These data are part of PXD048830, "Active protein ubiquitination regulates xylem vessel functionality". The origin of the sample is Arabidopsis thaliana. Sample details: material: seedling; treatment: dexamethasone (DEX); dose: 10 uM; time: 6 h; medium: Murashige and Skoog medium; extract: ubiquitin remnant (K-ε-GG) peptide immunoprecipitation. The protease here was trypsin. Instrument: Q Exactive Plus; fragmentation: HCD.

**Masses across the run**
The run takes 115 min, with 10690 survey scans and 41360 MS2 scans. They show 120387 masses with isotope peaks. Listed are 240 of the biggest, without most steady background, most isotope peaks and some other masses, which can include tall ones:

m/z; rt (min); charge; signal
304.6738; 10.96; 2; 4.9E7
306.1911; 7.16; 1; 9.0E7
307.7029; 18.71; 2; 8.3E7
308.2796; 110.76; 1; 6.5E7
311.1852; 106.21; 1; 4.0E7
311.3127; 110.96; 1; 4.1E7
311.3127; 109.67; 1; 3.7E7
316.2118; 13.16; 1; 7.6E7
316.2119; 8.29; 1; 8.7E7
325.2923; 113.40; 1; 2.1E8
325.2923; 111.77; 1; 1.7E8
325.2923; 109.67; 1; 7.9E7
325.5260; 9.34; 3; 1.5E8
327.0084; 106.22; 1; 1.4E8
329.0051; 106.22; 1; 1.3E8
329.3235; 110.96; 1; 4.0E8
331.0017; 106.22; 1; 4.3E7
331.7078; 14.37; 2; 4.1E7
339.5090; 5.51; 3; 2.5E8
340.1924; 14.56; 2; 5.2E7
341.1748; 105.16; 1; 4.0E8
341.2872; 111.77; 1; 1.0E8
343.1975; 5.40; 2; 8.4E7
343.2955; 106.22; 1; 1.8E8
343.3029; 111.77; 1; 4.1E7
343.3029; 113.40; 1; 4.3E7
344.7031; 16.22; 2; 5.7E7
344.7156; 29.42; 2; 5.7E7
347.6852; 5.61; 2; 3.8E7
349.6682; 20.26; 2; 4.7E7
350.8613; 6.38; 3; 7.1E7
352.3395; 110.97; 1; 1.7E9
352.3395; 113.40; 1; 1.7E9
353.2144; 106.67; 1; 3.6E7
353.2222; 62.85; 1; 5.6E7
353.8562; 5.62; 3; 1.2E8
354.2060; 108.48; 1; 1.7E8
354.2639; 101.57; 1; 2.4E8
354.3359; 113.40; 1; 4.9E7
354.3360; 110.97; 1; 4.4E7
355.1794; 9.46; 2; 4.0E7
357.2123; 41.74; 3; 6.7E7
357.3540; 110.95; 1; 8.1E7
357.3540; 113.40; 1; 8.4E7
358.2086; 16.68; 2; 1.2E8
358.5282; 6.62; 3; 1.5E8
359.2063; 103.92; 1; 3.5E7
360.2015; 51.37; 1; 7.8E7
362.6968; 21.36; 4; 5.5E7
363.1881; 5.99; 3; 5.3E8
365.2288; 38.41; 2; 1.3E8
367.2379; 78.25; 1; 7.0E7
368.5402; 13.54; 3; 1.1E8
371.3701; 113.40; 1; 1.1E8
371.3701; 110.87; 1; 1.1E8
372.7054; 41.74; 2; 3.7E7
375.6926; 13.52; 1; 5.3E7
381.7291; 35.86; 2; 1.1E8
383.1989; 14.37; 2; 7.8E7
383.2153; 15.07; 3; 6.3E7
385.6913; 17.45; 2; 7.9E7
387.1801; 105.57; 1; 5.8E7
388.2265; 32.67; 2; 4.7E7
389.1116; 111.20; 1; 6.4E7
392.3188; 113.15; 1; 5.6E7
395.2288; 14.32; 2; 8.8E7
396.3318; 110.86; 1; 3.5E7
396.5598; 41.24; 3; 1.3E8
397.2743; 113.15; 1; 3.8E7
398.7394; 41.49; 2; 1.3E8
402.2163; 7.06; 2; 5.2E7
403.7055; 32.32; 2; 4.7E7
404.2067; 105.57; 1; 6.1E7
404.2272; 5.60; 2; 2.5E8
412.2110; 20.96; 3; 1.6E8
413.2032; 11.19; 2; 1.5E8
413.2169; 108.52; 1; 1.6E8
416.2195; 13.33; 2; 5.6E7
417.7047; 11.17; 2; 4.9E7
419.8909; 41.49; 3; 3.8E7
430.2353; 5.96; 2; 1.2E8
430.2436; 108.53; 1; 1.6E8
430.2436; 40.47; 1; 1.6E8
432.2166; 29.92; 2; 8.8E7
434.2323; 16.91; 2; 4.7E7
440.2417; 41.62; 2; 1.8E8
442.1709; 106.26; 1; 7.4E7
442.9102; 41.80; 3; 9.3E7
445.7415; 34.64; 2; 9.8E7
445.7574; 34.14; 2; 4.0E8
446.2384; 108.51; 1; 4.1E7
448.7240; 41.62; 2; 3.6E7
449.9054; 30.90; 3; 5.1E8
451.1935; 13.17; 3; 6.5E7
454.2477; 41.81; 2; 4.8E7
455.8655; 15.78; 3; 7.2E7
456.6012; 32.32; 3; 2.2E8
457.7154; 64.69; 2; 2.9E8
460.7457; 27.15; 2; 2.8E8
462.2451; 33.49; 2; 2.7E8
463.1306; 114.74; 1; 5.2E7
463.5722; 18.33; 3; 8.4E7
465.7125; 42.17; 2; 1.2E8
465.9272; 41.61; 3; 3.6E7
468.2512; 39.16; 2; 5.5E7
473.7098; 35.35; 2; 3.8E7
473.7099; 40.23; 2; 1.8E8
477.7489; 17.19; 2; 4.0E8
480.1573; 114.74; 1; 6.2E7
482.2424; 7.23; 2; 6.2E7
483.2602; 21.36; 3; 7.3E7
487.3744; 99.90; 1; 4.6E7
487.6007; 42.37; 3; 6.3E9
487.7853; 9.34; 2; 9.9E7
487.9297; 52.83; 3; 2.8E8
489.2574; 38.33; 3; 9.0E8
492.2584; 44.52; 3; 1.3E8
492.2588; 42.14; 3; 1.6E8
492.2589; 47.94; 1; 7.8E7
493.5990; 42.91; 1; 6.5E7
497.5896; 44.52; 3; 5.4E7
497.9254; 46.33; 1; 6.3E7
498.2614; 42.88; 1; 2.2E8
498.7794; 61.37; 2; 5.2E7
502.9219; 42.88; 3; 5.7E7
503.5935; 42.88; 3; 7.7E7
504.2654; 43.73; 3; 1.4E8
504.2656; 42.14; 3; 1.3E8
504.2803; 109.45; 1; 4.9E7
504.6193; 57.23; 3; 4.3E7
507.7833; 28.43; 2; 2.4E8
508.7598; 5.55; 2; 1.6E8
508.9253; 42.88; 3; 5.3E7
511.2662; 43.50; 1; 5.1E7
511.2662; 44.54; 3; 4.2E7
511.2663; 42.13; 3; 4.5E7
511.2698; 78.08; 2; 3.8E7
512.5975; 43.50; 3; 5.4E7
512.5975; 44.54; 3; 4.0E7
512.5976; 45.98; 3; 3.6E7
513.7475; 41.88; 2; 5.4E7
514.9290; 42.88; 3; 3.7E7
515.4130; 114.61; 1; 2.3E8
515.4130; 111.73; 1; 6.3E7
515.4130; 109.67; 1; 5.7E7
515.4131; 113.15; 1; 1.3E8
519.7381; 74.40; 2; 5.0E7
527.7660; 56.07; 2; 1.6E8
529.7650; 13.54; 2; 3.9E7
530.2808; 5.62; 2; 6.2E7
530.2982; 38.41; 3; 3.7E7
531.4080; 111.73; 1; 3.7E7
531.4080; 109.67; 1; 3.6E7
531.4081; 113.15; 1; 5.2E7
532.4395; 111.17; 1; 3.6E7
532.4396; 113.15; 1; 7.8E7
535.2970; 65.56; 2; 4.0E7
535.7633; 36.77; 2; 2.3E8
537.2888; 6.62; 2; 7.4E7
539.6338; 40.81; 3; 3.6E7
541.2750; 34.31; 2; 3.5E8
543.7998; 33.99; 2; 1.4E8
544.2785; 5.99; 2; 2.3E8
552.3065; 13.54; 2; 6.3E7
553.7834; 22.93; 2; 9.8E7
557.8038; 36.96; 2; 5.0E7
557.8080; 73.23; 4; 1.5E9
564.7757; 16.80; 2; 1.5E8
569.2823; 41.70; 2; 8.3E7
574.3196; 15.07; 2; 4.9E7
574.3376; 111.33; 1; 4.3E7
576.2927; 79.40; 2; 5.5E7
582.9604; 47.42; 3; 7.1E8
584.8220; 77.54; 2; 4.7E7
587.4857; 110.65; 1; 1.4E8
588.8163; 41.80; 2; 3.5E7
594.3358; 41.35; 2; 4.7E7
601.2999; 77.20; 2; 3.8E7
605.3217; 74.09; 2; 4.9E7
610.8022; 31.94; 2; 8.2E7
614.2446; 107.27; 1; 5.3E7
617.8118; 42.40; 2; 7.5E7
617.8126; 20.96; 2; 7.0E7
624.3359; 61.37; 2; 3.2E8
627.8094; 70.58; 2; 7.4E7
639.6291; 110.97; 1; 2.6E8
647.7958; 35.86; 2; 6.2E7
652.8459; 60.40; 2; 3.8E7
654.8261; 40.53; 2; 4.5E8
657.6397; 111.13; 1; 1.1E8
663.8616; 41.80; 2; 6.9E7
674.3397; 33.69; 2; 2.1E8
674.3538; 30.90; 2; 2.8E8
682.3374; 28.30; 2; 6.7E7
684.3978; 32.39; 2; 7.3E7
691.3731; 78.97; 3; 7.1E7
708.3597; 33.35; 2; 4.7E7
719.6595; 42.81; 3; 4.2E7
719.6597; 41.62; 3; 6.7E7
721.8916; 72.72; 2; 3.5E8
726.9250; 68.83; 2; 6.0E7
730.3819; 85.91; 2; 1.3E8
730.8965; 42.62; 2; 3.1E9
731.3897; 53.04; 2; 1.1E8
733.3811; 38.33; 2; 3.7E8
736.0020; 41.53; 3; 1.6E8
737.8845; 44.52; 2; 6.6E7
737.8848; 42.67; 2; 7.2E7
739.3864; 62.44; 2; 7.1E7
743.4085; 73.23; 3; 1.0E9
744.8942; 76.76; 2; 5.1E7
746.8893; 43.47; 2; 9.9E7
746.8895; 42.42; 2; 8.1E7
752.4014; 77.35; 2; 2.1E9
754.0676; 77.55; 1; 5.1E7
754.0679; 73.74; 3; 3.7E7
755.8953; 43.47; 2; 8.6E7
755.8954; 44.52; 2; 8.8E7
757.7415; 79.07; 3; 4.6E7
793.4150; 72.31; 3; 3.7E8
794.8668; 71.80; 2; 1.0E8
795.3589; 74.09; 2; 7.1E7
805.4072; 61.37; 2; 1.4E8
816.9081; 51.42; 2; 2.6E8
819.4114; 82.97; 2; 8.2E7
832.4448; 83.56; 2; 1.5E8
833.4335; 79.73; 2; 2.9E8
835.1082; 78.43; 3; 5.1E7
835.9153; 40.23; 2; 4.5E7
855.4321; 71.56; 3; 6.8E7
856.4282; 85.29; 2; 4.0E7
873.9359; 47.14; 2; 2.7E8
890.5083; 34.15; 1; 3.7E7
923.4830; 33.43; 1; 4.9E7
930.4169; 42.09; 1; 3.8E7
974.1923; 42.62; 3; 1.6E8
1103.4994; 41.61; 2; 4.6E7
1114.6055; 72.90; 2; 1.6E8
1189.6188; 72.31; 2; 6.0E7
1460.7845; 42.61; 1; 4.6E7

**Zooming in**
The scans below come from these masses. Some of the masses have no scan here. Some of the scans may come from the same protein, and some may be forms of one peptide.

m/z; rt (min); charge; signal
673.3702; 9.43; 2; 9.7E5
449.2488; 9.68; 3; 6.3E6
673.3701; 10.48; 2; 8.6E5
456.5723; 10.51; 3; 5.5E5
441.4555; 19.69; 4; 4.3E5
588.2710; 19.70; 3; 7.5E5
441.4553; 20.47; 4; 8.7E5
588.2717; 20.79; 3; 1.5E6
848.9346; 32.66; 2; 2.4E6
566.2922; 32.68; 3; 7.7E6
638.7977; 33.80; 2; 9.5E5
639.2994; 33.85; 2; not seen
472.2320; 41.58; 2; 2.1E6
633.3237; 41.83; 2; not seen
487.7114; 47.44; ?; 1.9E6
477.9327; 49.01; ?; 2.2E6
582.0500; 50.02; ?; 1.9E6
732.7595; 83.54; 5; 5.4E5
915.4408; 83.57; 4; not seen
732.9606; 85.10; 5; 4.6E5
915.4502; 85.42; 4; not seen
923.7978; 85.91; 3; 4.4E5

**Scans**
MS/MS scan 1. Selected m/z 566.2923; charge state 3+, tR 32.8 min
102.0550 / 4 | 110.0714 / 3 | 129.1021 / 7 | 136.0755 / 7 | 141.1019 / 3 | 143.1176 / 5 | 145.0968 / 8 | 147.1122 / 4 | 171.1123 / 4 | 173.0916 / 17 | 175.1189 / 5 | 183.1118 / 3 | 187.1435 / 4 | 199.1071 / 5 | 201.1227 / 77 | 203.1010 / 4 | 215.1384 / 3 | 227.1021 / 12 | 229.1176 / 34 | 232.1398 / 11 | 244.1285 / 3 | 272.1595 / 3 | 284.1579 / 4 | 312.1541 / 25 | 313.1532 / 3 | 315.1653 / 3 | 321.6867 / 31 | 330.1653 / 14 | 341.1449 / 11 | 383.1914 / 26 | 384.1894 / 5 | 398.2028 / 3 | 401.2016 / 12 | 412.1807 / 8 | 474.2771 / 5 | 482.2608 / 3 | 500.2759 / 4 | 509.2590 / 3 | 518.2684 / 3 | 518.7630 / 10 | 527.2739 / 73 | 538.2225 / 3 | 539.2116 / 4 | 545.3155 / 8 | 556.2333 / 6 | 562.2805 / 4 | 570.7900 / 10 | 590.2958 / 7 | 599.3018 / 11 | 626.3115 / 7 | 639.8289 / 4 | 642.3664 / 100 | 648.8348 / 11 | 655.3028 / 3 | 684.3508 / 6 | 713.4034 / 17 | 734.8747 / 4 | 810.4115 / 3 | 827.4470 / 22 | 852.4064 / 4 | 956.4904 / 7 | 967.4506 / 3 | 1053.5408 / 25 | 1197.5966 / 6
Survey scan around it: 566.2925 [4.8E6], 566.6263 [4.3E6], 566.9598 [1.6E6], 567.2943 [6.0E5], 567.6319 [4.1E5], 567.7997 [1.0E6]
Suggested sequence: DLTAVGSPENAPAK[GG]GR
Probability correct: 99%
Assignments:
* 102.0550 = imm E
* 143.1176 = int AV-CO
* 145.0968 = int TA-CO
* 171.1123 = int AV
* 173.0916 = int TA
* 175.1189 = y1
* 187.1435 = int LT-CO
* 199.1071 = int PE-CO
* 201.1227 = a2
* 215.1384 = int LT
* 227.1021 = int PE
* 229.1176 = b2
* 232.1398 = y2
* 244.1285 = int VGS
* 272.1595 = int TAV
* 312.1541 = b3-H2O
* 315.1653 = int AVGS
* 321.6867 = y5++
* 330.1653 = b3
* 341.1449 = int PEN
* 383.1914 = b4-H2O
* 401.2016 = b4
* 412.1807 = int PENA
* 474.2771 = y3
* 482.2608 = b5-H2O
* 518.2684 = y9-H2O++
* 518.7630 = y9-NH3++
* 527.2739 = y9++
* 545.3155 = y4
* 562.2805 = y10-NH3++
* 570.7900 = y10++
* 590.2958 = y11-H2O++
* 599.3018 = y11++
* 626.3115 = b7-H2O
* 639.8289 = y12-H2O++
* 642.3664 = y5
* 648.8348 = y12++
* 684.3508 = y13++
* 713.4034 = y6
* 734.8747 = y14++
* 827.4470 = y7
* 852.4064 = b9-H2O
* 956.4904 = y8
* 1053.5408 = y9
* 1197.5966 = y11

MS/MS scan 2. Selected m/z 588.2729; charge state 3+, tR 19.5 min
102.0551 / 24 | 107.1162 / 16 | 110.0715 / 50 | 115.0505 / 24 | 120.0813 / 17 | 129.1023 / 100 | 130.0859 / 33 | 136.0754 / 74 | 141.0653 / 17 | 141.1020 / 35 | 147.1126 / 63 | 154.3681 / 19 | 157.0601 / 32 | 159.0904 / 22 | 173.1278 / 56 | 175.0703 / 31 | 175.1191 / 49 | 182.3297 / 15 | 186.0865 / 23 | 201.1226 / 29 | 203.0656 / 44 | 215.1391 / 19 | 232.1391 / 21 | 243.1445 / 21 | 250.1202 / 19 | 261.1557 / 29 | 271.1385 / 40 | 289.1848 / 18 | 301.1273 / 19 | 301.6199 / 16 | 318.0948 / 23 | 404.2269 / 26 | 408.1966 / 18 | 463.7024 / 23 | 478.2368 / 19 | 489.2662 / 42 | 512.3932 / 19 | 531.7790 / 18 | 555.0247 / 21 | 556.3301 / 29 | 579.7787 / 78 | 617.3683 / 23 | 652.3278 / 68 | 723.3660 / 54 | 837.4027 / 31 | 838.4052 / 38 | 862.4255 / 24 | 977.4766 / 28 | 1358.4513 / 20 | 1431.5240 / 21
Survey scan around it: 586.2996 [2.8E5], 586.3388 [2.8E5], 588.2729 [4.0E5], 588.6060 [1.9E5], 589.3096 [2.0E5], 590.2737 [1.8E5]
Suggested sequence: SDSK[GG]HDAANAYAEAAK
Probability correct: 90%
Assignments:
* 102.0551 = imm E
* 110.0715 = imm H
* 129.1023 = y1-H2O
* 130.0859 = y1-NH3
* 136.0754 = imm Y
* 147.1126 = y1
* 175.0703 = a2
* 201.1226 = y2-NH3
* 203.0656 = b2
* 289.1848 = y3
* 463.7024 = b8++
* 489.2662 = y5
* 652.3278 = y6
* 723.3660 = y7
* 837.4027 = y8

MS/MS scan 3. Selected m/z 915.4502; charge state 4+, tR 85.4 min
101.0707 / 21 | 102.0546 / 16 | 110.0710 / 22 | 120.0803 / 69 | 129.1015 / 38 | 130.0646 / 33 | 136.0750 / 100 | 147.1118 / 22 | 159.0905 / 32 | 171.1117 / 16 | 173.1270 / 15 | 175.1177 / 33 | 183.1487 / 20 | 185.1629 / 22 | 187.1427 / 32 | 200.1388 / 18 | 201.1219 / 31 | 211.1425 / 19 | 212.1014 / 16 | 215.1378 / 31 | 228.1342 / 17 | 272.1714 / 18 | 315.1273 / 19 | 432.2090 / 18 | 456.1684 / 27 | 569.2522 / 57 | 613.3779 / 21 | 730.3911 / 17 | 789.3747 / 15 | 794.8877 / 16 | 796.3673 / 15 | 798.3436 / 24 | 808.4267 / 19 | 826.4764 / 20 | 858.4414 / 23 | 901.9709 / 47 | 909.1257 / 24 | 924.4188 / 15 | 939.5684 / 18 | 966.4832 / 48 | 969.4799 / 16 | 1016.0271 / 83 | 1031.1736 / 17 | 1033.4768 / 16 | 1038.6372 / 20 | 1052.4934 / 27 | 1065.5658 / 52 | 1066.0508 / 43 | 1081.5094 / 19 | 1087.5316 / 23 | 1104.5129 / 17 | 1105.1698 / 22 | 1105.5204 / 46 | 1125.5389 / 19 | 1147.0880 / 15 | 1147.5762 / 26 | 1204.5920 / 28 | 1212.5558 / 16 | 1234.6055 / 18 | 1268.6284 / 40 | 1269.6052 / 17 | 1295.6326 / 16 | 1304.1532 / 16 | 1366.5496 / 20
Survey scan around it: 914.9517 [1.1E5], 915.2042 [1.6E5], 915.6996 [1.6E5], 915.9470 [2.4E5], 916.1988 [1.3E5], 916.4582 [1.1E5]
Suggested sequence: NPEDIPWAEAGADYVVESTGVFTDKDK[GG]AAAHLK
Probability correct: 50%
Not ruled out: NPEDIPWAEAGADYVVESTGVFTDK[GG]DKAAAHLK, 35%
These differ only in where the modification sits.
Assignments (top candidate):
* 102.0546 = imm E
* 110.0710 = imm H
* 120.0803 = imm F
* 129.1015 = y1-H2O
* 136.0750 = imm Y
* 147.1118 = y1
* 159.0905 = imm W
* 183.1487 = int IP-CO
* 211.1425 = int IP
* 212.1014 = b2
* 315.1273 = int AGAD
* 456.1684 = b4
* 569.2522 = b5
* 858.4414 = y15++
* 901.9709 = y16++
* 966.4832 = y17++
* 1016.0271 = y18++
* 1065.5658 = y19++
* 1147.0880 = y20++
* 1204.5920 = y21++
* 1268.6284 = y23++
* 1295.6326 = y24-NH3++
* 1304.1532 = y24++

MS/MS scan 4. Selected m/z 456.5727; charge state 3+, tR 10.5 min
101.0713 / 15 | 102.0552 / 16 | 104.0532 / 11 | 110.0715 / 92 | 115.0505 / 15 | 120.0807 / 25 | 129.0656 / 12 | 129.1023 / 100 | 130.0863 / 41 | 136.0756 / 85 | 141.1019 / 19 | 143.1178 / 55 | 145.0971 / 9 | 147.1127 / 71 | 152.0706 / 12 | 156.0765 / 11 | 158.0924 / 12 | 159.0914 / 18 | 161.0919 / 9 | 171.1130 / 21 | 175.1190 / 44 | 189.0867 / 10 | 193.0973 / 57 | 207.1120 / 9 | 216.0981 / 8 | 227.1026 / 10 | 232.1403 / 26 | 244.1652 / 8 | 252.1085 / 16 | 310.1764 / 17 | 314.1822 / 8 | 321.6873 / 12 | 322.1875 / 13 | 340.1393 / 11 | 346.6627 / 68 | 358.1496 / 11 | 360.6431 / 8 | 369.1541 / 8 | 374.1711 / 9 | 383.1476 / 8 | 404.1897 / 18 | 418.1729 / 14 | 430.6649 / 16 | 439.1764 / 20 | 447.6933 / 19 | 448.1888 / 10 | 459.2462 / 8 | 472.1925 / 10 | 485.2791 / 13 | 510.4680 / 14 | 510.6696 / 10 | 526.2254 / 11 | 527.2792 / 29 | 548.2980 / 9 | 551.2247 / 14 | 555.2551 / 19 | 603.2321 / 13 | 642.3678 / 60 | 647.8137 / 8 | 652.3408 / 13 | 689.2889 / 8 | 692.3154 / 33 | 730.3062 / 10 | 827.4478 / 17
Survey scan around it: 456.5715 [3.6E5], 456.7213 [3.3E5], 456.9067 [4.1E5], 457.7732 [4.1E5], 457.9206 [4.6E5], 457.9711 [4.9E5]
Relative to scan 1, this peptide measures about 329.16 Da lighter. Shared peaks include that scan's y1, y2, y5, y5++, y7 and y9++.
Suggested sequence: AVGSPENAPAK[GG]GR
Probability correct: 99%
Assignments:
* 102.0552 = imm E
* 143.1178 = a2
* 158.0924 = y1-NH3
* 171.1130 = b2
* 175.1190 = y1
* 232.1403 = y2
* 321.6873 = y5++
* 527.2792 = y9++
* 642.3678 = y5
* 827.4478 = y7

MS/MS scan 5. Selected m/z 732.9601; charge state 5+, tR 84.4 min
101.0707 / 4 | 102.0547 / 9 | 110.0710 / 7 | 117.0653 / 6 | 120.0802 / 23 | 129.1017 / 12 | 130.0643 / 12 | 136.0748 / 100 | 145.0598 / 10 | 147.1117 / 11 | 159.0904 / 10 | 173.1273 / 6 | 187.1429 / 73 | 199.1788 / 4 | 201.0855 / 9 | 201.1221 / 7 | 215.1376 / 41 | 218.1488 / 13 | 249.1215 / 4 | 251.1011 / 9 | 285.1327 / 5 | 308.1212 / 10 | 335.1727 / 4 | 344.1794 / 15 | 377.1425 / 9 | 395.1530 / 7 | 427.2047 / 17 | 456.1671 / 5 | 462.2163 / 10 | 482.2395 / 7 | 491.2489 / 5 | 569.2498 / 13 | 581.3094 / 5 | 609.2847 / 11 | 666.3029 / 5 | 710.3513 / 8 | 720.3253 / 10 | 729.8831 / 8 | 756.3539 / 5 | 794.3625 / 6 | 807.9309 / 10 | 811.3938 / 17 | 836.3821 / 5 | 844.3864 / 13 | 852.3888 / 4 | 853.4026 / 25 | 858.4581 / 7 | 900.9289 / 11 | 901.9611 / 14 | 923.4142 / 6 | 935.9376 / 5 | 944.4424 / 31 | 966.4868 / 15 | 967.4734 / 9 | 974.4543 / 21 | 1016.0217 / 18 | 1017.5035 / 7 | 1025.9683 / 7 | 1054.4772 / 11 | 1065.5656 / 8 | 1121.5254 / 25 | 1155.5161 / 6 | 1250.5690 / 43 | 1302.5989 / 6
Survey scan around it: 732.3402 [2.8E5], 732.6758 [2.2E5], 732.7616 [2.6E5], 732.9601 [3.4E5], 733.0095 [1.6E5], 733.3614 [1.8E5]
Suggested sequence: NPEDIPWAEAGADYVVESTGVFTDKDK[GG]AAAHLK picked at isotope +2
Probability correct: 45%
Not ruled out: NPEDIPWAEAGADYVVESTGVFTDK[GG]DKAAAHLK picked at isotope +2, 30%; NPEDIPWAEAGADYVVESTGVFTDKDKAAAHLK[GG] picked at isotope +2, 10%
These differ only in where the modification sits.
Assignments (top candidate):
* 102.0547 = imm E
* 110.0710 = imm H
* 120.0802 = imm F
* 129.1017 = y1-H2O
* 136.0748 = imm Y
* 147.1117 = y1
* 159.0904 = imm W
* 456.1671 = b4
* 491.2489 = int YVVE
* 569.2498 = b5
* 666.3029 = b6
* 729.8831 = y12++
* 807.9309 = y14++
* 852.3888 = b7
* 858.4581 = y15++
* 901.9611 = y16++
* 923.4142 = b8
* 966.4868 = y17++
* 1016.0217 = y18++
* 1065.5656 = y19++

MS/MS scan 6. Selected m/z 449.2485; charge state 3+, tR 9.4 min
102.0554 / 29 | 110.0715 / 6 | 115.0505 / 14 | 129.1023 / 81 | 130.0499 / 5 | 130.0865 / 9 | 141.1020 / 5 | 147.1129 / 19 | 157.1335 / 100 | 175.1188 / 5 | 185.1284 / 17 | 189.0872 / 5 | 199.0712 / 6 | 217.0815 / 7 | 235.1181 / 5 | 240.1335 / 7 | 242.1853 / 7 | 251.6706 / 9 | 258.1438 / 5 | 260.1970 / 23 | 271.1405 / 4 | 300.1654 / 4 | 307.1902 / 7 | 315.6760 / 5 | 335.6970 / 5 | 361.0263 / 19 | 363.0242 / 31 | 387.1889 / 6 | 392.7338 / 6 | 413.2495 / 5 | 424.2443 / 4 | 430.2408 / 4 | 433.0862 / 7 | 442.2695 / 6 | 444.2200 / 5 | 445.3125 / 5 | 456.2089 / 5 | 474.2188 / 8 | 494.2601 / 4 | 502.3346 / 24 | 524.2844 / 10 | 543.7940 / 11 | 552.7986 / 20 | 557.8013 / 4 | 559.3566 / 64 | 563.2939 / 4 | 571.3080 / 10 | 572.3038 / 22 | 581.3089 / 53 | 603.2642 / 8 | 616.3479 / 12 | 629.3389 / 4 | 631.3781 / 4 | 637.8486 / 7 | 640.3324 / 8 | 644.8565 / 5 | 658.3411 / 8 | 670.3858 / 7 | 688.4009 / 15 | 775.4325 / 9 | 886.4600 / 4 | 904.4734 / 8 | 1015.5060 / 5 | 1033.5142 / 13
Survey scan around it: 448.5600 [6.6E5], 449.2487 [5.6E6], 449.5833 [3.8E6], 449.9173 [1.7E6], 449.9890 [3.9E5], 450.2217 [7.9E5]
Suggested sequence: AIKEESEGK[GG]LK
Probability correct: 99%
Assignments:
* 102.0554 = imm E
* 129.1023 = y1-H2O
* 130.0865 = y1-NH3
* 147.1129 = y1
* 157.1335 = a2
* 185.1284 = b2
* 189.0872 = int ES-CO
* 199.0712 = int ES-H2O
* 217.0815 = int ES
* 240.1335 = int KE-H2O
* 242.1853 = y2-H2O
* 251.6706 = y3++
* 258.1438 = int KE
* 260.1970 = y2
* 300.1654 = int GK[GG]
* 335.6970 = y5-H2O++
* 387.1889 = int KEE
* 413.2495 = int GK[GG]L
* 442.2695 = b4
* 474.2188 = int KEES
* 502.3346 = y3
* 559.3566 = y4
* 571.3080 = b5
* 572.3038 = y9-H2O++
* 581.3089 = y9++
* 629.3389 = y10-NH3++
* 637.8486 = y10++
* 640.3324 = b6-H2O
* 658.3411 = b6
* 670.3858 = y5-H2O
* 688.4009 = y5
* 775.4325 = y6
* 886.4600 = y7-H2O
* 904.4734 = y7
* 1015.5060 = y8-H2O
* 1033.5142 = y8

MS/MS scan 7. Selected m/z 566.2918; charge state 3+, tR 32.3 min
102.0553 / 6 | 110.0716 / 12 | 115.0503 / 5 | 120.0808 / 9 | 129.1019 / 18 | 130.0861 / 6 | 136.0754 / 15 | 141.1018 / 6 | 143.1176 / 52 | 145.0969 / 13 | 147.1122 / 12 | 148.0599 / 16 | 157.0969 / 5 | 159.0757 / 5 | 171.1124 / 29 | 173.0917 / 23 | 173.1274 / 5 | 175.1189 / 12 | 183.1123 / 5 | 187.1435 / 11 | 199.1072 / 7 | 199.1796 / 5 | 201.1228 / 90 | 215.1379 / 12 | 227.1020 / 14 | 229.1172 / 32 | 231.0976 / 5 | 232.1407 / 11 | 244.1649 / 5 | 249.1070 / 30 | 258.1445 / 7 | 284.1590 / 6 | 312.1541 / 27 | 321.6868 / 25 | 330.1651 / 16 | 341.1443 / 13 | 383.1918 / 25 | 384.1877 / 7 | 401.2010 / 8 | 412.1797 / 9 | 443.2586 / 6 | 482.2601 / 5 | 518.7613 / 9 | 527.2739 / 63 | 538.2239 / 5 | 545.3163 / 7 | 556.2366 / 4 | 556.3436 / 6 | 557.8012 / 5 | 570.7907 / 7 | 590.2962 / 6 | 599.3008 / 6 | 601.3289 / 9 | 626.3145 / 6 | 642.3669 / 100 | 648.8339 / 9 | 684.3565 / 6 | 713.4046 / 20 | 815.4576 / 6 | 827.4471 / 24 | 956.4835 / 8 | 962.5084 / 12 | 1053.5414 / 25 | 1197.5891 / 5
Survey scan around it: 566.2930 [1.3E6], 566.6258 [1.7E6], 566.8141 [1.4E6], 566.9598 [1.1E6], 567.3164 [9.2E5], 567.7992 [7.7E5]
Same precursor as scan 1. Recurring here: scan 1's y8, y9, y9++, y10++, y11, y11++, y12++ and y13++.
Suggested sequence: DLTAVGSPENAPAK[GG]GR
Probability correct: 99%
Assignments:
* 102.0553 = imm E
* 129.1019 = int VG-CO
* 143.1176 = int AV-CO
* 145.0969 = int TA-CO
* 157.0969 = int VG
* 171.1124 = int AV
* 173.0917 = int TA
* 175.1189 = y1
* 187.1435 = int LT-CO
* 199.1072 = int PE-CO
* 201.1228 = a2
* 215.1379 = int LT
* 227.1020 = int PE
* 229.1172 = b2
* 232.1407 = y2
* 312.1541 = b3-H2O
* 321.6868 = y5++
* 330.1651 = b3
* 341.1443 = int PEN
* 383.1918 = b4-H2O
* 401.2010 = b4
* 412.1797 = int PENA
* 482.2601 = b5-H2O
* 518.7613 = y9-NH3++
* 527.2739 = y9++
* 545.3163 = y4
* 570.7907 = y10++
* 590.2962 = y11-H2O++
* 599.3008 = y11++
* 626.3145 = b7-H2O
* 642.3669 = y5
* 648.8339 = y12++
* 684.3565 = y13++
* 713.4046 = y6
* 827.4471 = y7
* 956.4835 = y8
* 1053.5414 = y9
* 1197.5891 = y11

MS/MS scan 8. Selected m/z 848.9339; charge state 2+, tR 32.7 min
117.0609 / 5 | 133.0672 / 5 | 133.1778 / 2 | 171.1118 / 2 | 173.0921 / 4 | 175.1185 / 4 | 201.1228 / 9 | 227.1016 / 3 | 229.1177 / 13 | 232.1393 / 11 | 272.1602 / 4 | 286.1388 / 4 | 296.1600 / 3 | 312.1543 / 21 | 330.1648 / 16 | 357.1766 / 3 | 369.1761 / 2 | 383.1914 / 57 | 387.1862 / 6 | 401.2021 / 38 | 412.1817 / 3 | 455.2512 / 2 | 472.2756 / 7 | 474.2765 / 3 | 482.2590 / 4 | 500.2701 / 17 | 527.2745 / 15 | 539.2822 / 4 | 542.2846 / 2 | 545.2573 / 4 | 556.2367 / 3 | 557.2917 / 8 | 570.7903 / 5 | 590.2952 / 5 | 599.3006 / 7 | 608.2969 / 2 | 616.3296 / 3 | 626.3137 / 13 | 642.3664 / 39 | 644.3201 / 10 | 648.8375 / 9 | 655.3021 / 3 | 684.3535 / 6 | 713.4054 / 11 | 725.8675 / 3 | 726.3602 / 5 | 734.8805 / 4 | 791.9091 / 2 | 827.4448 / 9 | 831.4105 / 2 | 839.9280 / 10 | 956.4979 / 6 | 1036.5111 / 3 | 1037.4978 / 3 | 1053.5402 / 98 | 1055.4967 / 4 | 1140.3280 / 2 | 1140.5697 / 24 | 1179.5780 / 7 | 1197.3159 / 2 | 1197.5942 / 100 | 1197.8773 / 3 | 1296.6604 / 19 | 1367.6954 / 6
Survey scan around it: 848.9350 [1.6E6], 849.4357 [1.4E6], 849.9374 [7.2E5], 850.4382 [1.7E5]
The same neutral mass as scan 7, in a different charge state and at about the same time. Shared peaks include scan 7's y7, y9, y9++, y10++, y11, y11++, y12++ and y13++.
Suggested sequence: DLTAVGSPENAPAK[GG]GR
Probability correct: 99%
Assignments:
* 171.1118 = int AV
* 173.0921 = int TA
* 175.1185 = y1
* 201.1228 = a2
* 227.1016 = int PE
* 229.1177 = b2
* 232.1393 = y2
* 272.1602 = int TAV
* 312.1543 = b3-H2O
* 330.1648 = b3
* 383.1914 = b4-H2O
* 401.2021 = b4
* 412.1817 = int PENA
* 472.2756 = a5
* 474.2765 = y3
* 482.2590 = b5-H2O
* 500.2701 = b5
* 527.2745 = y9++
* 539.2822 = b6-H2O
* 557.2917 = b6
* 570.7903 = y10++
* 590.2952 = y11-H2O++
* 599.3006 = y11++
* 616.3296 = a7
* 626.3137 = b7-H2O
* 642.3664 = y5
* 644.3201 = b7
* 648.8375 = y12++
* 684.3535 = y13++
* 713.4054 = y6
* 725.8675 = y14-H2O++
* 726.3602 = y14-NH3++
* 734.8805 = y14++
* 827.4448 = y7
* 839.9280 = prec-H2O++
* 1036.5111 = y9-NH3
* 1053.5402 = y9
* 1055.4967 = b11
* 1140.5697 = y10
* 1179.5780 = y11-H2O
* 1197.5942 = y11
* 1296.6604 = y12
* 1367.6954 = y13

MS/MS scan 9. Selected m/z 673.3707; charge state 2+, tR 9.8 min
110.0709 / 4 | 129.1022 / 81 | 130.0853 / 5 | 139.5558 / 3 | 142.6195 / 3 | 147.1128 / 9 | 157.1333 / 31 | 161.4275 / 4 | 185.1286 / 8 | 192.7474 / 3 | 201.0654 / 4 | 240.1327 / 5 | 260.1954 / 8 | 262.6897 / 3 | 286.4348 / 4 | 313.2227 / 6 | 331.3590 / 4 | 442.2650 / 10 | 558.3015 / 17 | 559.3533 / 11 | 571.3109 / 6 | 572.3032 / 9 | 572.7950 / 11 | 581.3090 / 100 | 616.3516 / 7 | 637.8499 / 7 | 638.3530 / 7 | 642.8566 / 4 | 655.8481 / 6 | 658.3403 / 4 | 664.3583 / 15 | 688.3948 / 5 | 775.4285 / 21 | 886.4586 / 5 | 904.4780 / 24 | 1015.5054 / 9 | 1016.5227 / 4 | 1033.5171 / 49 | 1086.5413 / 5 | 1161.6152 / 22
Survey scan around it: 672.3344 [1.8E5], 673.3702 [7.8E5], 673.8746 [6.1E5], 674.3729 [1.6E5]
Same neutral mass as scan 6, in a different charge state and at about the same time. The peaks in common include that scan's y2, y4, y5, y6, y7, y8, y9++ and y10++.
Suggested sequence: AIKEESEGK[GG]LK
Probability correct: 99%
Assignments:
* 129.1022 = y1-H2O
* 130.0853 = y1-NH3
* 147.1128 = y1
* 157.1333 = a2
* 185.1286 = b2
* 260.1954 = y2
* 313.2227 = b3
* 442.2650 = b4
* 559.3533 = y4
* 571.3109 = b5
* 572.3032 = y9-H2O++
* 572.7950 = y9-NH3++
* 581.3090 = y9++
* 637.8499 = y10++
* 638.3530 = y10++ isotope
* 658.3403 = b6
* 664.3583 = prec-H2O++
* 688.3948 = y5
* 775.4285 = y6
* 886.4586 = y7-H2O
* 904.4780 = y7
* 1015.5054 = y8-H2O
* 1033.5171 = y8
* 1086.5413 = b9
* 1161.6152 = y9

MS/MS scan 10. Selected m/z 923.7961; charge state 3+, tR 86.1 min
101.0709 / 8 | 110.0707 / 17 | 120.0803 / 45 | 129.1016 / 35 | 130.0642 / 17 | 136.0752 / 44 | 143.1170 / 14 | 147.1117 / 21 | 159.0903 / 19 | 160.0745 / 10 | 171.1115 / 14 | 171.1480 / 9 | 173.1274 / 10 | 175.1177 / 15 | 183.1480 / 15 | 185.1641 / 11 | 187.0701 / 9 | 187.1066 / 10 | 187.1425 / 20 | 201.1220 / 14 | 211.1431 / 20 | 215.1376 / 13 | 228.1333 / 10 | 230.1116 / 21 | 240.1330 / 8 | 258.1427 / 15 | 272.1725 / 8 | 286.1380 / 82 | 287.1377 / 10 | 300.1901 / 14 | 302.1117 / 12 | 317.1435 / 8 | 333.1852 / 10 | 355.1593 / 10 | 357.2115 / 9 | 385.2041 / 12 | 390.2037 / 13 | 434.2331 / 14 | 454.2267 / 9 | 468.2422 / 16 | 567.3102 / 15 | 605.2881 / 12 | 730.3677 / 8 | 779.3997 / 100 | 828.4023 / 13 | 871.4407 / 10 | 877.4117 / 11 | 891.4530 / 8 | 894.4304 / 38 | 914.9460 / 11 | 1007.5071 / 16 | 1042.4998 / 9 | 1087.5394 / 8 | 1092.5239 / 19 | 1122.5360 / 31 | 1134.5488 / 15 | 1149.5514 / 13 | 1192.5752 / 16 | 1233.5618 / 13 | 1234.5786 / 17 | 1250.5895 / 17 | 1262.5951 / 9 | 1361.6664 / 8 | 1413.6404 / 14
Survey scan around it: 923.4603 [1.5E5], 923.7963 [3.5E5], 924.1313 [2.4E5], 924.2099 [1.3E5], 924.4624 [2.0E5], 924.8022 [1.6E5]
Suggested sequence: ADVVSITNALEK[GG]YQDLDPTFTGTR picked at isotope +1
Probability correct: 99%
Assignments:
* 101.0709 = imm Q
* 120.0803 = imm F
* 136.0752 = imm Y
* 173.1274 = int SI-CO
* 175.1177 = y1
* 187.0701 = b2
* 187.1066 = int VS
* 187.1425 = int IT-CO
* 201.1220 = int SI
* 215.1376 = int IT
* 258.1427 = a3
* 286.1380 = b3
* 300.1901 = int VSI
* 333.1852 = y3
* 357.2115 = a4
* 385.2041 = b4
* 390.2037 = y7++
* 434.2331 = y4
* 454.2267 = b5-H2O
* 567.3102 = b6-H2O
* 605.2881 = int PTFTGT
* 779.3997 = y7
* 828.4023 = y13++
* 871.4407 = b9
* 894.4304 = y8
* 1007.5071 = y9
* 1092.5239 = y18++
* 1122.5360 = y10
* 1192.5752 = y20++
* 1233.5618 = y11-NH3
* 1250.5895 = y11
* 1413.6404 = y12

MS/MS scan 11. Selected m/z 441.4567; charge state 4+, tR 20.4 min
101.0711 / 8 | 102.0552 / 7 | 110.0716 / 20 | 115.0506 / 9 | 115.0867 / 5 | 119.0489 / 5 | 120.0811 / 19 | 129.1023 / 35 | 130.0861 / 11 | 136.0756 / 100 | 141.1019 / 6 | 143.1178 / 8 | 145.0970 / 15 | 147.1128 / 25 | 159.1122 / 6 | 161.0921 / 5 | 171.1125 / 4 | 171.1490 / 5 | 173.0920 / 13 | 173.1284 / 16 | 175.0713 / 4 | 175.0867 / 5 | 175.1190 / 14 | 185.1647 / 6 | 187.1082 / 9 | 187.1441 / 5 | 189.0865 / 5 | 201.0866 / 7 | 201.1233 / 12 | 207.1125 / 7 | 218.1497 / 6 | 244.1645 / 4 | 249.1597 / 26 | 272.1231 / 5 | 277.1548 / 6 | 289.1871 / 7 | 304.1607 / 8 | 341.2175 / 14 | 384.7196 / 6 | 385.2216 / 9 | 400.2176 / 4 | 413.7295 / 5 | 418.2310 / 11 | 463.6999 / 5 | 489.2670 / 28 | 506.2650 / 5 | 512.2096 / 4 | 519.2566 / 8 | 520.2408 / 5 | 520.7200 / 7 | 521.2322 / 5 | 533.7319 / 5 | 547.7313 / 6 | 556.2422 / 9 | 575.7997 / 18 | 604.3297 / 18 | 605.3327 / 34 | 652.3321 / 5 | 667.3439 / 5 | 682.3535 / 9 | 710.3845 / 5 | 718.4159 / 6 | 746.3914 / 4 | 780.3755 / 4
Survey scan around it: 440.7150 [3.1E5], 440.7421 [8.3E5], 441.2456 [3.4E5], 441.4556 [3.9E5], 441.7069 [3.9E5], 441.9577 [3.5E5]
The same neutral mass as scan 2, in a different charge state. The peaks in common include scan 2's b8++, y1, y3, y5 and y6.
Suggested sequence: SDSK[GG]HDAANAYAEAAK
Probability correct: 99%
Assignments:
* 102.0552 = imm E
* 110.0716 = imm H
* 129.1023 = y1-H2O
* 130.0861 = y1-NH3
* 136.0756 = imm Y
* 145.0970 = y3++
* 147.1128 = y1
* 175.0713 = a2
* 201.1233 = y2-NH3
* 218.1497 = y2
* 272.1231 = int AEA
* 289.1871 = y3
* 400.2176 = y4-H2O
* 418.2310 = y4
* 463.6999 = b8++
* 489.2670 = y5
* 512.2096 = b9-NH3++
* 520.7200 = b9++
* 547.7313 = b10-NH3++
* 556.2422 = b10++
* 652.3321 = y6

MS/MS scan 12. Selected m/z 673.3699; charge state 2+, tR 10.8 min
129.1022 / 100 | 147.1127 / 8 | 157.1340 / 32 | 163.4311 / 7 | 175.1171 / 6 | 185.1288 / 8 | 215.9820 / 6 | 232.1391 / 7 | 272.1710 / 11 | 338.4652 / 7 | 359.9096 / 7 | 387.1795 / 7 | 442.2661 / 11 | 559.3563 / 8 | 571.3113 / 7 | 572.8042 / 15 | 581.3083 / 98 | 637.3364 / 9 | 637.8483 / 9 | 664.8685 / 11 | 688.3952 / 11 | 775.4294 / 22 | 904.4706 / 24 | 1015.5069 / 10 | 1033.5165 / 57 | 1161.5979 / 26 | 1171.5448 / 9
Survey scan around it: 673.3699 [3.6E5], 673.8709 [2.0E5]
The same neutral mass as scan 6, at another charge. The peaks in common include that scan's y1, y4, y5, y6, y7, y8, y9++ and y10++.
Suggested sequence: AIKEESEGK[GG]LK
Probability correct: 99%
Assignments:
* 129.1022 = y1-H2O
* 147.1127 = y1
* 157.1340 = a2
* 185.1288 = b2
* 442.2661 = b4
* 559.3563 = y4
* 571.3113 = b5
* 581.3083 = y9++
* 637.8483 = y10++
* 688.3952 = y5
* 775.4294 = y6
* 904.4706 = y7
* 1015.5069 = y8-H2O
* 1033.5165 = y8
* 1161.5979 = y9

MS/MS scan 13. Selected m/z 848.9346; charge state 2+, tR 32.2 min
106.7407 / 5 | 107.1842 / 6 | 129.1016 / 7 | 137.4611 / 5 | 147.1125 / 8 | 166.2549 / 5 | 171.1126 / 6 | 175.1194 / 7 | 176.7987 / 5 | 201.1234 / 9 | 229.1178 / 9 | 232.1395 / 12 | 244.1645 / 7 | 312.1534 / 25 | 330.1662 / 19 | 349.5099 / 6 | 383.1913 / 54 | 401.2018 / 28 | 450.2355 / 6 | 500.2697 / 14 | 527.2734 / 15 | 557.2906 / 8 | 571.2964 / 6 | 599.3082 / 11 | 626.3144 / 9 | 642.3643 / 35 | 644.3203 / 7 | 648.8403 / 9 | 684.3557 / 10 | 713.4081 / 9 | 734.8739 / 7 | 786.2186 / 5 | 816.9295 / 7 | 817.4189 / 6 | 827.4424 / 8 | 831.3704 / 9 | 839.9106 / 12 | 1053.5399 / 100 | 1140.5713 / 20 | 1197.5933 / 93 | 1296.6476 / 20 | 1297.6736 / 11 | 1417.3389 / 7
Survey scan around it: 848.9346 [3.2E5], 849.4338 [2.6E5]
The same neutral mass as scan 1, at another charge. Recurring here: scan 1's y7, y9, y9++, y11, y11++, y12++, y13++ and y14++.
Suggested sequence: DLTAVGSPENAPAK[GG]GR
Probability correct: 99%
Assignments:
* 171.1126 = int AV
* 175.1194 = y1
* 201.1234 = a2
* 229.1178 = b2
* 232.1395 = y2
* 312.1534 = b3-H2O
* 330.1662 = b3
* 383.1913 = b4-H2O
* 401.2018 = b4
* 500.2697 = b5
* 527.2734 = y9++
* 557.2906 = b6
* 599.3082 = y11++
* 626.3144 = b7-H2O
* 642.3643 = y5
* 644.3203 = b7
* 648.8403 = y12++
* 684.3557 = y13++
* 713.4081 = y6
* 734.8739 = y14++
* 827.4424 = y7
* 1053.5399 = y9
* 1140.5713 = y10
* 1197.5933 = y11
* 1296.6476 = y12

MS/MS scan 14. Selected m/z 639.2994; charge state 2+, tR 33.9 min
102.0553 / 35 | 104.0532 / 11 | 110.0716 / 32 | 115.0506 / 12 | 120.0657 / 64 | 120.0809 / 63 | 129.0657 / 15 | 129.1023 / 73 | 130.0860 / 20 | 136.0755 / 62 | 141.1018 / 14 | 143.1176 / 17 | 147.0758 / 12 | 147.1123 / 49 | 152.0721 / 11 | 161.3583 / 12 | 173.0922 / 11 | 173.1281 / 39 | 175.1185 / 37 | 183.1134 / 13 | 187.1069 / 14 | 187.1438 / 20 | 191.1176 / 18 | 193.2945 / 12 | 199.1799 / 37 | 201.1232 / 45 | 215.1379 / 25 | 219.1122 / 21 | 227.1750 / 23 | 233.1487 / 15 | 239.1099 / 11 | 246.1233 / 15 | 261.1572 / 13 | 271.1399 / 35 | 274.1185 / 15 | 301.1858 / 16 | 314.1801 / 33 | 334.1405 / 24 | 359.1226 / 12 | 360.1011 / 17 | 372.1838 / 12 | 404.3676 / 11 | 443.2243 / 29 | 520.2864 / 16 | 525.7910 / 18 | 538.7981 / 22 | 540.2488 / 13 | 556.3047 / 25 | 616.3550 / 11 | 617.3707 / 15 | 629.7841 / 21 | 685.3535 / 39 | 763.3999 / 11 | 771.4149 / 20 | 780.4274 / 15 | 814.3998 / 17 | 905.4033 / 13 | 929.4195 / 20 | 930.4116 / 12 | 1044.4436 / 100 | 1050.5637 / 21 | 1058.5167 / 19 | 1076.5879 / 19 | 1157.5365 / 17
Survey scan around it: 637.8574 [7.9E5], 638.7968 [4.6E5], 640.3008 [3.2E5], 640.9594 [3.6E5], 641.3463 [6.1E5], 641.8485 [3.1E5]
Suggested sequence: AK[GG]ELEEDDLT picked at isotope +1
Probability correct: 99%
Assignments:
* 102.0553 = y1-H2O
* 120.0657 = y1
* 215.1379 = y2-H2O
* 233.1487 = y2
* 314.1801 = b2
* 360.1011 = int EDD
* 443.2243 = b3
* 556.3047 = b4
* 629.7841 = prec-H2O++
* 685.3535 = b5
* 814.3998 = b6
* 929.4195 = b7
* 1044.4436 = b8
* 1157.5365 = b9

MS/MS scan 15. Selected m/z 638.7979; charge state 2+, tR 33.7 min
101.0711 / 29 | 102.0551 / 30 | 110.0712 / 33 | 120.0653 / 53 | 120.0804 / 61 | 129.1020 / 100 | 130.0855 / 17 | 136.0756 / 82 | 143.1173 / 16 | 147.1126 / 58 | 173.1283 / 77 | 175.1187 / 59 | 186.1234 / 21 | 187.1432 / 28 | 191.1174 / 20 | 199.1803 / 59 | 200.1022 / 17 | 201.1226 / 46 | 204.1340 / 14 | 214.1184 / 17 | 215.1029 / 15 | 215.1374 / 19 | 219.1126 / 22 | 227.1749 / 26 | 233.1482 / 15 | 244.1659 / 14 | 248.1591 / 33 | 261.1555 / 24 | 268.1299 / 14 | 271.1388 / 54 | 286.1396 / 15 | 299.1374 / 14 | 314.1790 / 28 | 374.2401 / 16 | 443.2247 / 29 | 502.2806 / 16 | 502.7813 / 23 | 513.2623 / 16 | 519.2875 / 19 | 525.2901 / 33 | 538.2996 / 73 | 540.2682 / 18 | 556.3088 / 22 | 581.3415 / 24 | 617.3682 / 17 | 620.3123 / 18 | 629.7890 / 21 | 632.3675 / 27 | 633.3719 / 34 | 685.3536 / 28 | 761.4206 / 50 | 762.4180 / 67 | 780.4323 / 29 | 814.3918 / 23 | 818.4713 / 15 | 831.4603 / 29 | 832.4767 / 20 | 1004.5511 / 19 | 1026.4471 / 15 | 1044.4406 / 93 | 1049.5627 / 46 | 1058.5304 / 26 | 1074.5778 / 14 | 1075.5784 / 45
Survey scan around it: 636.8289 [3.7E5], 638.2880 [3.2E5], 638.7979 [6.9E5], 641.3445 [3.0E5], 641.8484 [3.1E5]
Suggested sequence: AK[GG]ELEEDDLT
Probability correct: 99%
Assignments:
* 102.0551 = y1-H2O
* 120.0653 = y1
* 215.1374 = y2-H2O
* 233.1482 = y2
* 314.1790 = b2
* 443.2247 = b3
* 538.2996 = b4-H2O
* 556.3088 = b4
* 629.7890 = prec-H2O++
* 685.3536 = b5
* 814.3918 = b6
* 1026.4471 = b8-H2O
* 1044.4406 = b8

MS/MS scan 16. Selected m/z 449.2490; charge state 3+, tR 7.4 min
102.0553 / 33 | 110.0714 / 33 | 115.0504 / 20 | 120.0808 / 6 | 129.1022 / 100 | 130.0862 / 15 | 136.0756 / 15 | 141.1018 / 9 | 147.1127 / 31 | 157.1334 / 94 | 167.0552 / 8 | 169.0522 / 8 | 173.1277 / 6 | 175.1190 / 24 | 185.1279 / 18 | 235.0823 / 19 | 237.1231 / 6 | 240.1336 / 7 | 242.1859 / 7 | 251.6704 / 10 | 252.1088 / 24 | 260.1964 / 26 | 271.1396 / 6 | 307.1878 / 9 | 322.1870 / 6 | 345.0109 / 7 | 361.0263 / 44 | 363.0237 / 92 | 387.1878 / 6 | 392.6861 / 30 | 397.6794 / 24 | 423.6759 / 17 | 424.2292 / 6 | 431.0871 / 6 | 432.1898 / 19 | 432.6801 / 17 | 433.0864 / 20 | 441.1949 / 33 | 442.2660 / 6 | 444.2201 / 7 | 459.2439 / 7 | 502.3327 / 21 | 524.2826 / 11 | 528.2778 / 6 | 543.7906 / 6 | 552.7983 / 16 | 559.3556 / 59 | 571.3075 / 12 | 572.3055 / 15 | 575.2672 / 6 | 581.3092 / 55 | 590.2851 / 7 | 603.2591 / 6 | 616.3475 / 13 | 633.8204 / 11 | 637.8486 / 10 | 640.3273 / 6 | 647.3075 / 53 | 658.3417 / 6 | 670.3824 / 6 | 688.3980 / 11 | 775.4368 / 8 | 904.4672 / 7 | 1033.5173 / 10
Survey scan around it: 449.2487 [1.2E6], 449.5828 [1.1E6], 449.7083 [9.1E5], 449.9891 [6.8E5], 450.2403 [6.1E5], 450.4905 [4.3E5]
Same neutral mass as scan 12, in a different charge state, but 3 min earlier. Recurring here: that scan's y1, y4, y5, y6, y7, y8, y9++ and y10++.
Suggested sequence: AIKEESEGK[GG]LK
Probability correct: 99%
Assignments:
* 102.0553 = imm E
* 129.1022 = y1-H2O
* 130.0862 = y1-NH3
* 147.1127 = y1
* 157.1334 = a2
* 185.1279 = b2
* 242.1859 = y2-H2O
* 251.6704 = y3++
* 260.1964 = y2
* 387.1878 = int KEE
* 442.2660 = b4
* 502.3327 = y3
* 559.3556 = y4
* 571.3075 = b5
* 572.3055 = y9-H2O++
* 581.3092 = y9++
* 637.8486 = y10++
* 640.3273 = b6-H2O
* 658.3417 = b6
* 670.3824 = y5-H2O
* 688.3980 = y5
* 775.4368 = y6
* 904.4672 = y7
* 1033.5173 = y8

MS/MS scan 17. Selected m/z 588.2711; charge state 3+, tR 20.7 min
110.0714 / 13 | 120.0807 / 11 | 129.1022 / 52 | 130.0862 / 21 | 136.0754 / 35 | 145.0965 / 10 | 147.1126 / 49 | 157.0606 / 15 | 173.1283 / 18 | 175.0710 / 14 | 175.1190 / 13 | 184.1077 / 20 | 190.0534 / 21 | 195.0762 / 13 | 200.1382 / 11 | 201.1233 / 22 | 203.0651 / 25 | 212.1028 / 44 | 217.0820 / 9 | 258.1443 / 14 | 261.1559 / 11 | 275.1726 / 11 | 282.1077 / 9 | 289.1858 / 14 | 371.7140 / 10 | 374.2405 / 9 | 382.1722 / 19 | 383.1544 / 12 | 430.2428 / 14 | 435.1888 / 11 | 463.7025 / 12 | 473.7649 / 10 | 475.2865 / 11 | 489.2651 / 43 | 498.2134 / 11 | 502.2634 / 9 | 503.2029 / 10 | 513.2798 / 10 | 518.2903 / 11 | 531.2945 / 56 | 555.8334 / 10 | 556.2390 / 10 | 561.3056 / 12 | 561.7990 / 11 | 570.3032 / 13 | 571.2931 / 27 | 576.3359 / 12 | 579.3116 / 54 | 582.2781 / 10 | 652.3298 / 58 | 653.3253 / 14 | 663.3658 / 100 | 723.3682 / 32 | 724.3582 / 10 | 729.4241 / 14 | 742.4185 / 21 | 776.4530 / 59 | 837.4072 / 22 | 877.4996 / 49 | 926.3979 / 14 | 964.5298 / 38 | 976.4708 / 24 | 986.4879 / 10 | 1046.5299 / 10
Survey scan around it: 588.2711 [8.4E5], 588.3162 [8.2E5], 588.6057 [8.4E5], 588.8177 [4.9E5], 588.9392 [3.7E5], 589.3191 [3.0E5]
Same precursor as scan 2. Recurring here: scan 2's b2, b8++, y1, y3, y5, y6, y7 and y8.
Suggested sequence: SDSK[GG]HDAANAYAEAAK
Probability correct: 90%
Assignments:
* 110.0714 = imm H
* 129.1022 = y1-H2O
* 130.0862 = y1-NH3
* 136.0754 = imm Y
* 145.0965 = y3++
* 147.1126 = y1
* 175.0710 = a2
* 200.1382 = y2-H2O
* 201.1233 = y2-NH3
* 203.0651 = b2
* 289.1858 = y3
* 435.1888 = int AYAE
* 463.7025 = b8++
* 489.2651 = y5
* 556.2390 = b10++
* 652.3298 = y6
* 723.3682 = y7
* 837.4072 = y8
* 926.3979 = b8
Probably co-isolated: NPSTISTTVQK [z=2] - b2 212.1028, y2 275.1726, y3 374.2405, y4 475.2865, y5 576.3359, y6 663.3658, y7 776.4530, y8 877.4996, y9 964.5298

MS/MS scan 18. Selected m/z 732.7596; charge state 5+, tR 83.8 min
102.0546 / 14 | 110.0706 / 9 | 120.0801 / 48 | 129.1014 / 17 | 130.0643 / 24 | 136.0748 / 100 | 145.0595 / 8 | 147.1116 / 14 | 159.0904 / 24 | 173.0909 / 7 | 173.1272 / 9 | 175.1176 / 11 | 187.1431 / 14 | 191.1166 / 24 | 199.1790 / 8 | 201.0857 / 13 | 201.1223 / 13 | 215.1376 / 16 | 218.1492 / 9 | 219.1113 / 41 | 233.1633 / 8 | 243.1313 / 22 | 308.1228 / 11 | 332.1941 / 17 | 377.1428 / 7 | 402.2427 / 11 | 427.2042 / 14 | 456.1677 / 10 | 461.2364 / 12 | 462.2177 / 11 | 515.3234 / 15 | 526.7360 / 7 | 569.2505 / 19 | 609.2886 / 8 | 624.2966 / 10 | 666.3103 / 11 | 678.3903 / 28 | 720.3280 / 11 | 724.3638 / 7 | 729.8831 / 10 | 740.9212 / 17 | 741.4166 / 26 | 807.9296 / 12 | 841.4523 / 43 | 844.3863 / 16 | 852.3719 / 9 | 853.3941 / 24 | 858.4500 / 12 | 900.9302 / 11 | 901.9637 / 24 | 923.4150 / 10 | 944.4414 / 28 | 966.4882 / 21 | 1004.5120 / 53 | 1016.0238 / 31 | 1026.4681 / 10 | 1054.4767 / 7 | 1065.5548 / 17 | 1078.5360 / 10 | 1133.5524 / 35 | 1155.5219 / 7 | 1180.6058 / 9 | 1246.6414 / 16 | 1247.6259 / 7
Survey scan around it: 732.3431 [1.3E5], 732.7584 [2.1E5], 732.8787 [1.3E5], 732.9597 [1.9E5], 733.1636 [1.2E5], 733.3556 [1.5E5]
Suggested sequence: NPEDIPWAEAGADYVVESTGVFTDKDK[GG]AAAHLK picked at isotope +1
Probability correct: 50%
Not ruled out: NPEDIPWAEAGADYVVESTGVFTDK[GG]DKAAAHLK picked at isotope +1, 35%
These differ only in where the modification sits.
Assignments (top candidate):
* 102.0546 = imm E
* 110.0706 = imm H
* 120.0801 = imm F
* 129.1014 = y1-H2O
* 136.0748 = imm Y
* 147.1116 = y1
* 159.0904 = imm W
* 456.1677 = b4
* 569.2505 = b5
* 666.3103 = b6
* 729.8831 = y12++
* 807.9296 = y14++
* 852.3719 = b7
* 858.4500 = y15++
* 901.9637 = y16++
* 923.4150 = b8
* 966.4882 = y17++
* 1016.0238 = y18++
* 1065.5548 = y19++

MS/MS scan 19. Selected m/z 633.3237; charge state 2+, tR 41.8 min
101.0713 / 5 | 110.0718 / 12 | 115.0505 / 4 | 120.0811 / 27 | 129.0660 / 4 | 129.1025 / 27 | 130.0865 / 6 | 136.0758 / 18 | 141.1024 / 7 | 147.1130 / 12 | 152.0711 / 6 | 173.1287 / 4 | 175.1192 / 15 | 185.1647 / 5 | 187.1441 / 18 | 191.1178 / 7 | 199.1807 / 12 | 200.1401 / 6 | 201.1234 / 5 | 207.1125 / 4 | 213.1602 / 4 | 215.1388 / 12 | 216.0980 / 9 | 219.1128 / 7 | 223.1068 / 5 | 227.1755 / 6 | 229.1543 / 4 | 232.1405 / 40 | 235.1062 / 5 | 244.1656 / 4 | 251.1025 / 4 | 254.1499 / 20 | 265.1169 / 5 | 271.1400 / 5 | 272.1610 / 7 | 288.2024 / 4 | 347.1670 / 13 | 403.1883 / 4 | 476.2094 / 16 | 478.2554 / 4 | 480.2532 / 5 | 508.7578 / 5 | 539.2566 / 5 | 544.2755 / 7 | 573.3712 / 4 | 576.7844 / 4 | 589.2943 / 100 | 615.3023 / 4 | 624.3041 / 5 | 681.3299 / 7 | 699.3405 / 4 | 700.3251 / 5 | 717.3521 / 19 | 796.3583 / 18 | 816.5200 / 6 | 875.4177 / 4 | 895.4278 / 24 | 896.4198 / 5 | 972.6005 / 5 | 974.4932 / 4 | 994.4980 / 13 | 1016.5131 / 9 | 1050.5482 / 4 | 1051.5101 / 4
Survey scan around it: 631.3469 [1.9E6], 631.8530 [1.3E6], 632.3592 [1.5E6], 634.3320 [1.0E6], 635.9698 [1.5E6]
Suggested sequence: GTIVVDNSSAFR
Probability correct: 80%
Assignments:
* 120.0811 = imm F
* 175.1192 = y1
* 244.1656 = a3
* 254.1499 = b3-H2O
* 272.1610 = b3
* 480.2532 = y4
* 681.3299 = y6
* 796.3583 = y7
* 895.4278 = y8
* 994.4980 = y9

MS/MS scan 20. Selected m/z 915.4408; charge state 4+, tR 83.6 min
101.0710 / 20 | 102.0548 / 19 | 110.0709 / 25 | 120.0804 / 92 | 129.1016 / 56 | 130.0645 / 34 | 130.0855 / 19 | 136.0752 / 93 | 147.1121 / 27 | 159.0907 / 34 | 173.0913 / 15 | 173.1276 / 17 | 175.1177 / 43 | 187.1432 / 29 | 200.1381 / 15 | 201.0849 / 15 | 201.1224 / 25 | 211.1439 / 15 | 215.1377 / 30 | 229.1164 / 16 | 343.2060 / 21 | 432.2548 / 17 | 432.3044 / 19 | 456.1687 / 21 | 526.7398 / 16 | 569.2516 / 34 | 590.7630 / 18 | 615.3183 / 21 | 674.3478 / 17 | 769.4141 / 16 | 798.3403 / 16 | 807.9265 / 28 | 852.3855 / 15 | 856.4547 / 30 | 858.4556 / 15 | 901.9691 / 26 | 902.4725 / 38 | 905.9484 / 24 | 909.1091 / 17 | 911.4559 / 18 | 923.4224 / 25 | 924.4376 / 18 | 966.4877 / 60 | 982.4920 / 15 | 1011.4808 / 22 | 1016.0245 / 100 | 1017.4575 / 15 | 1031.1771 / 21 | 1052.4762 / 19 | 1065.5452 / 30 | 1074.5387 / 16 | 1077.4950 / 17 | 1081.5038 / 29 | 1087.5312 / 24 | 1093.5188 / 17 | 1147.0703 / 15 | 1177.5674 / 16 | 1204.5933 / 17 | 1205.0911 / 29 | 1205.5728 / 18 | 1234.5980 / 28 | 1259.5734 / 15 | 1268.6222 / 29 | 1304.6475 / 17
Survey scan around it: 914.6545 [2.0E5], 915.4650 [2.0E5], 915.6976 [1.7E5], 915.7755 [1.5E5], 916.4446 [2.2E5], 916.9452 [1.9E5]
Suggested sequence: NPEDIPWAEAGADYVVESTGVFTDKDK[GG]AAAHLK
Probability correct: 45%
Not ruled out: NPEDIPWAEAGADYVVESTGVFTDK[GG]DKAAAHLK, 30%; NPEDIPWAEAGADYVVESTGVFTDKDKAAAHLK[GG], 15%
These differ only in where the modification sits.
Assignments (top candidate):
* 102.0548 = imm E
* 110.0709 = imm H
* 120.0804 = imm F
* 129.1016 = y1-H2O
* 130.0855 = y1-NH3
* 136.0752 = imm Y
* 147.1121 = y1
* 159.0907 = imm W
* 173.0913 = int AE-CO
* 201.0849 = int AE
* 201.1224 = int DI-CO
* 211.1439 = int IP
* 229.1164 = int DI
* 456.1687 = b4
* 569.2516 = b5
* 807.9265 = y14++
* 852.3855 = b7
* 858.4556 = y15++
* 901.9691 = y16++
* 902.4725 = y16++ isotope
* 923.4224 = b8
* 966.4877 = y17++
* 1016.0245 = y18++
* 1052.4762 = b9
* 1065.5452 = y19++
* 1147.0703 = y20++
* 1204.5933 = y21++
* 1205.0911 = y21++ isotope
* 1268.6222 = y23++

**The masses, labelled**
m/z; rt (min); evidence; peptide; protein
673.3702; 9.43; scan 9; AIKEESEGK[GG]LK; GAPC1
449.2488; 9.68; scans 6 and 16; AIKEESEGK[GG]LK; GAPC1
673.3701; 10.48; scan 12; AIKEESEGK[GG]LK; GAPC1
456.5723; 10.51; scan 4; AVGSPENAPAK[GG]GR; PFP-BETA1
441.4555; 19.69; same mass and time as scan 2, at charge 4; SDSK[GG]HDAANAYAEAAK; ASNAP2
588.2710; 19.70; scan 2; SDSK[GG]HDAANAYAEAAK; ASNAP2
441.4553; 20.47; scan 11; SDSK[GG]HDAANAYAEAAK; ASNAP2
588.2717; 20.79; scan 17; SDSK[GG]HDAANAYAEAAK; ASNAP2
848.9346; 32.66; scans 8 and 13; DLTAVGSPENAPAK[GG]GR; PFP-BETA1
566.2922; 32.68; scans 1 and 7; DLTAVGSPENAPAK[GG]GR; PFP-BETA1
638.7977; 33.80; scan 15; AK[GG]ELEEDDLT; ASNAP2
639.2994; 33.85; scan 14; AK[GG]ELEEDDLT picked at isotope +1; ASNAP2
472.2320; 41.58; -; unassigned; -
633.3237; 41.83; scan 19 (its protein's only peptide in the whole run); GTIVVDNSSAFR (uncertain); aspartate-semialdehyde dehydrogenase (Q9LQU9), if the peptide is right (rests on one peptide)
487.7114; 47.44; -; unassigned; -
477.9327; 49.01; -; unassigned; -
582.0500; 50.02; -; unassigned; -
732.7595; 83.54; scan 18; NPEDIPWAEAGADYVVESTGVFTDKDK[GG]AAAHLK picked at isotope +1 (site uncertain); GAPC1
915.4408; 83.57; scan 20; NPEDIPWAEAGADYVVESTGVFTDKDK[GG]AAAHLK (site uncertain); GAPC1
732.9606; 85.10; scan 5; NPEDIPWAEAGADYVVESTGVFTDKDK[GG]AAAHLK picked at isotope +2 (site uncertain); GAPC1
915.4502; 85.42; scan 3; NPEDIPWAEAGADYVVESTGVFTDKDK[GG]AAAHLK (site uncertain); GAPC1
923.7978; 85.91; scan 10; ADVVSITNALEK[GG]YQDLDPTFTGTR picked at isotope +1; ASNAP2

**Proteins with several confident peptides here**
- Scans 1, 4, 7, 8 and 13: 2 peptides of Pyrophosphate--fructose 6-phosphate 1-phosphotransferase subunit beta 1 (PFP-BETA1, Q8W4M5). These scans cover residues 10-25 of its 566 residues.
- Scans 2, 10, 11, 14, 15 and 17: 3 peptides of Alpha-soluble NSF attachment protein 2 (ASNAP2, Q9SPE6). These scans cover residues 66-81, 207-230 and 280-289 of its 289 residues.
- Scans 3, 5, 6, 9, 12, 16, 18 and 20: 2 peptides of Glyceraldehyde-3-phosphate dehydrogenase GAPC1, cytosolic (GAPC1, P25858). These scans cover residues 85-117 and 265-275 of its 338 residues.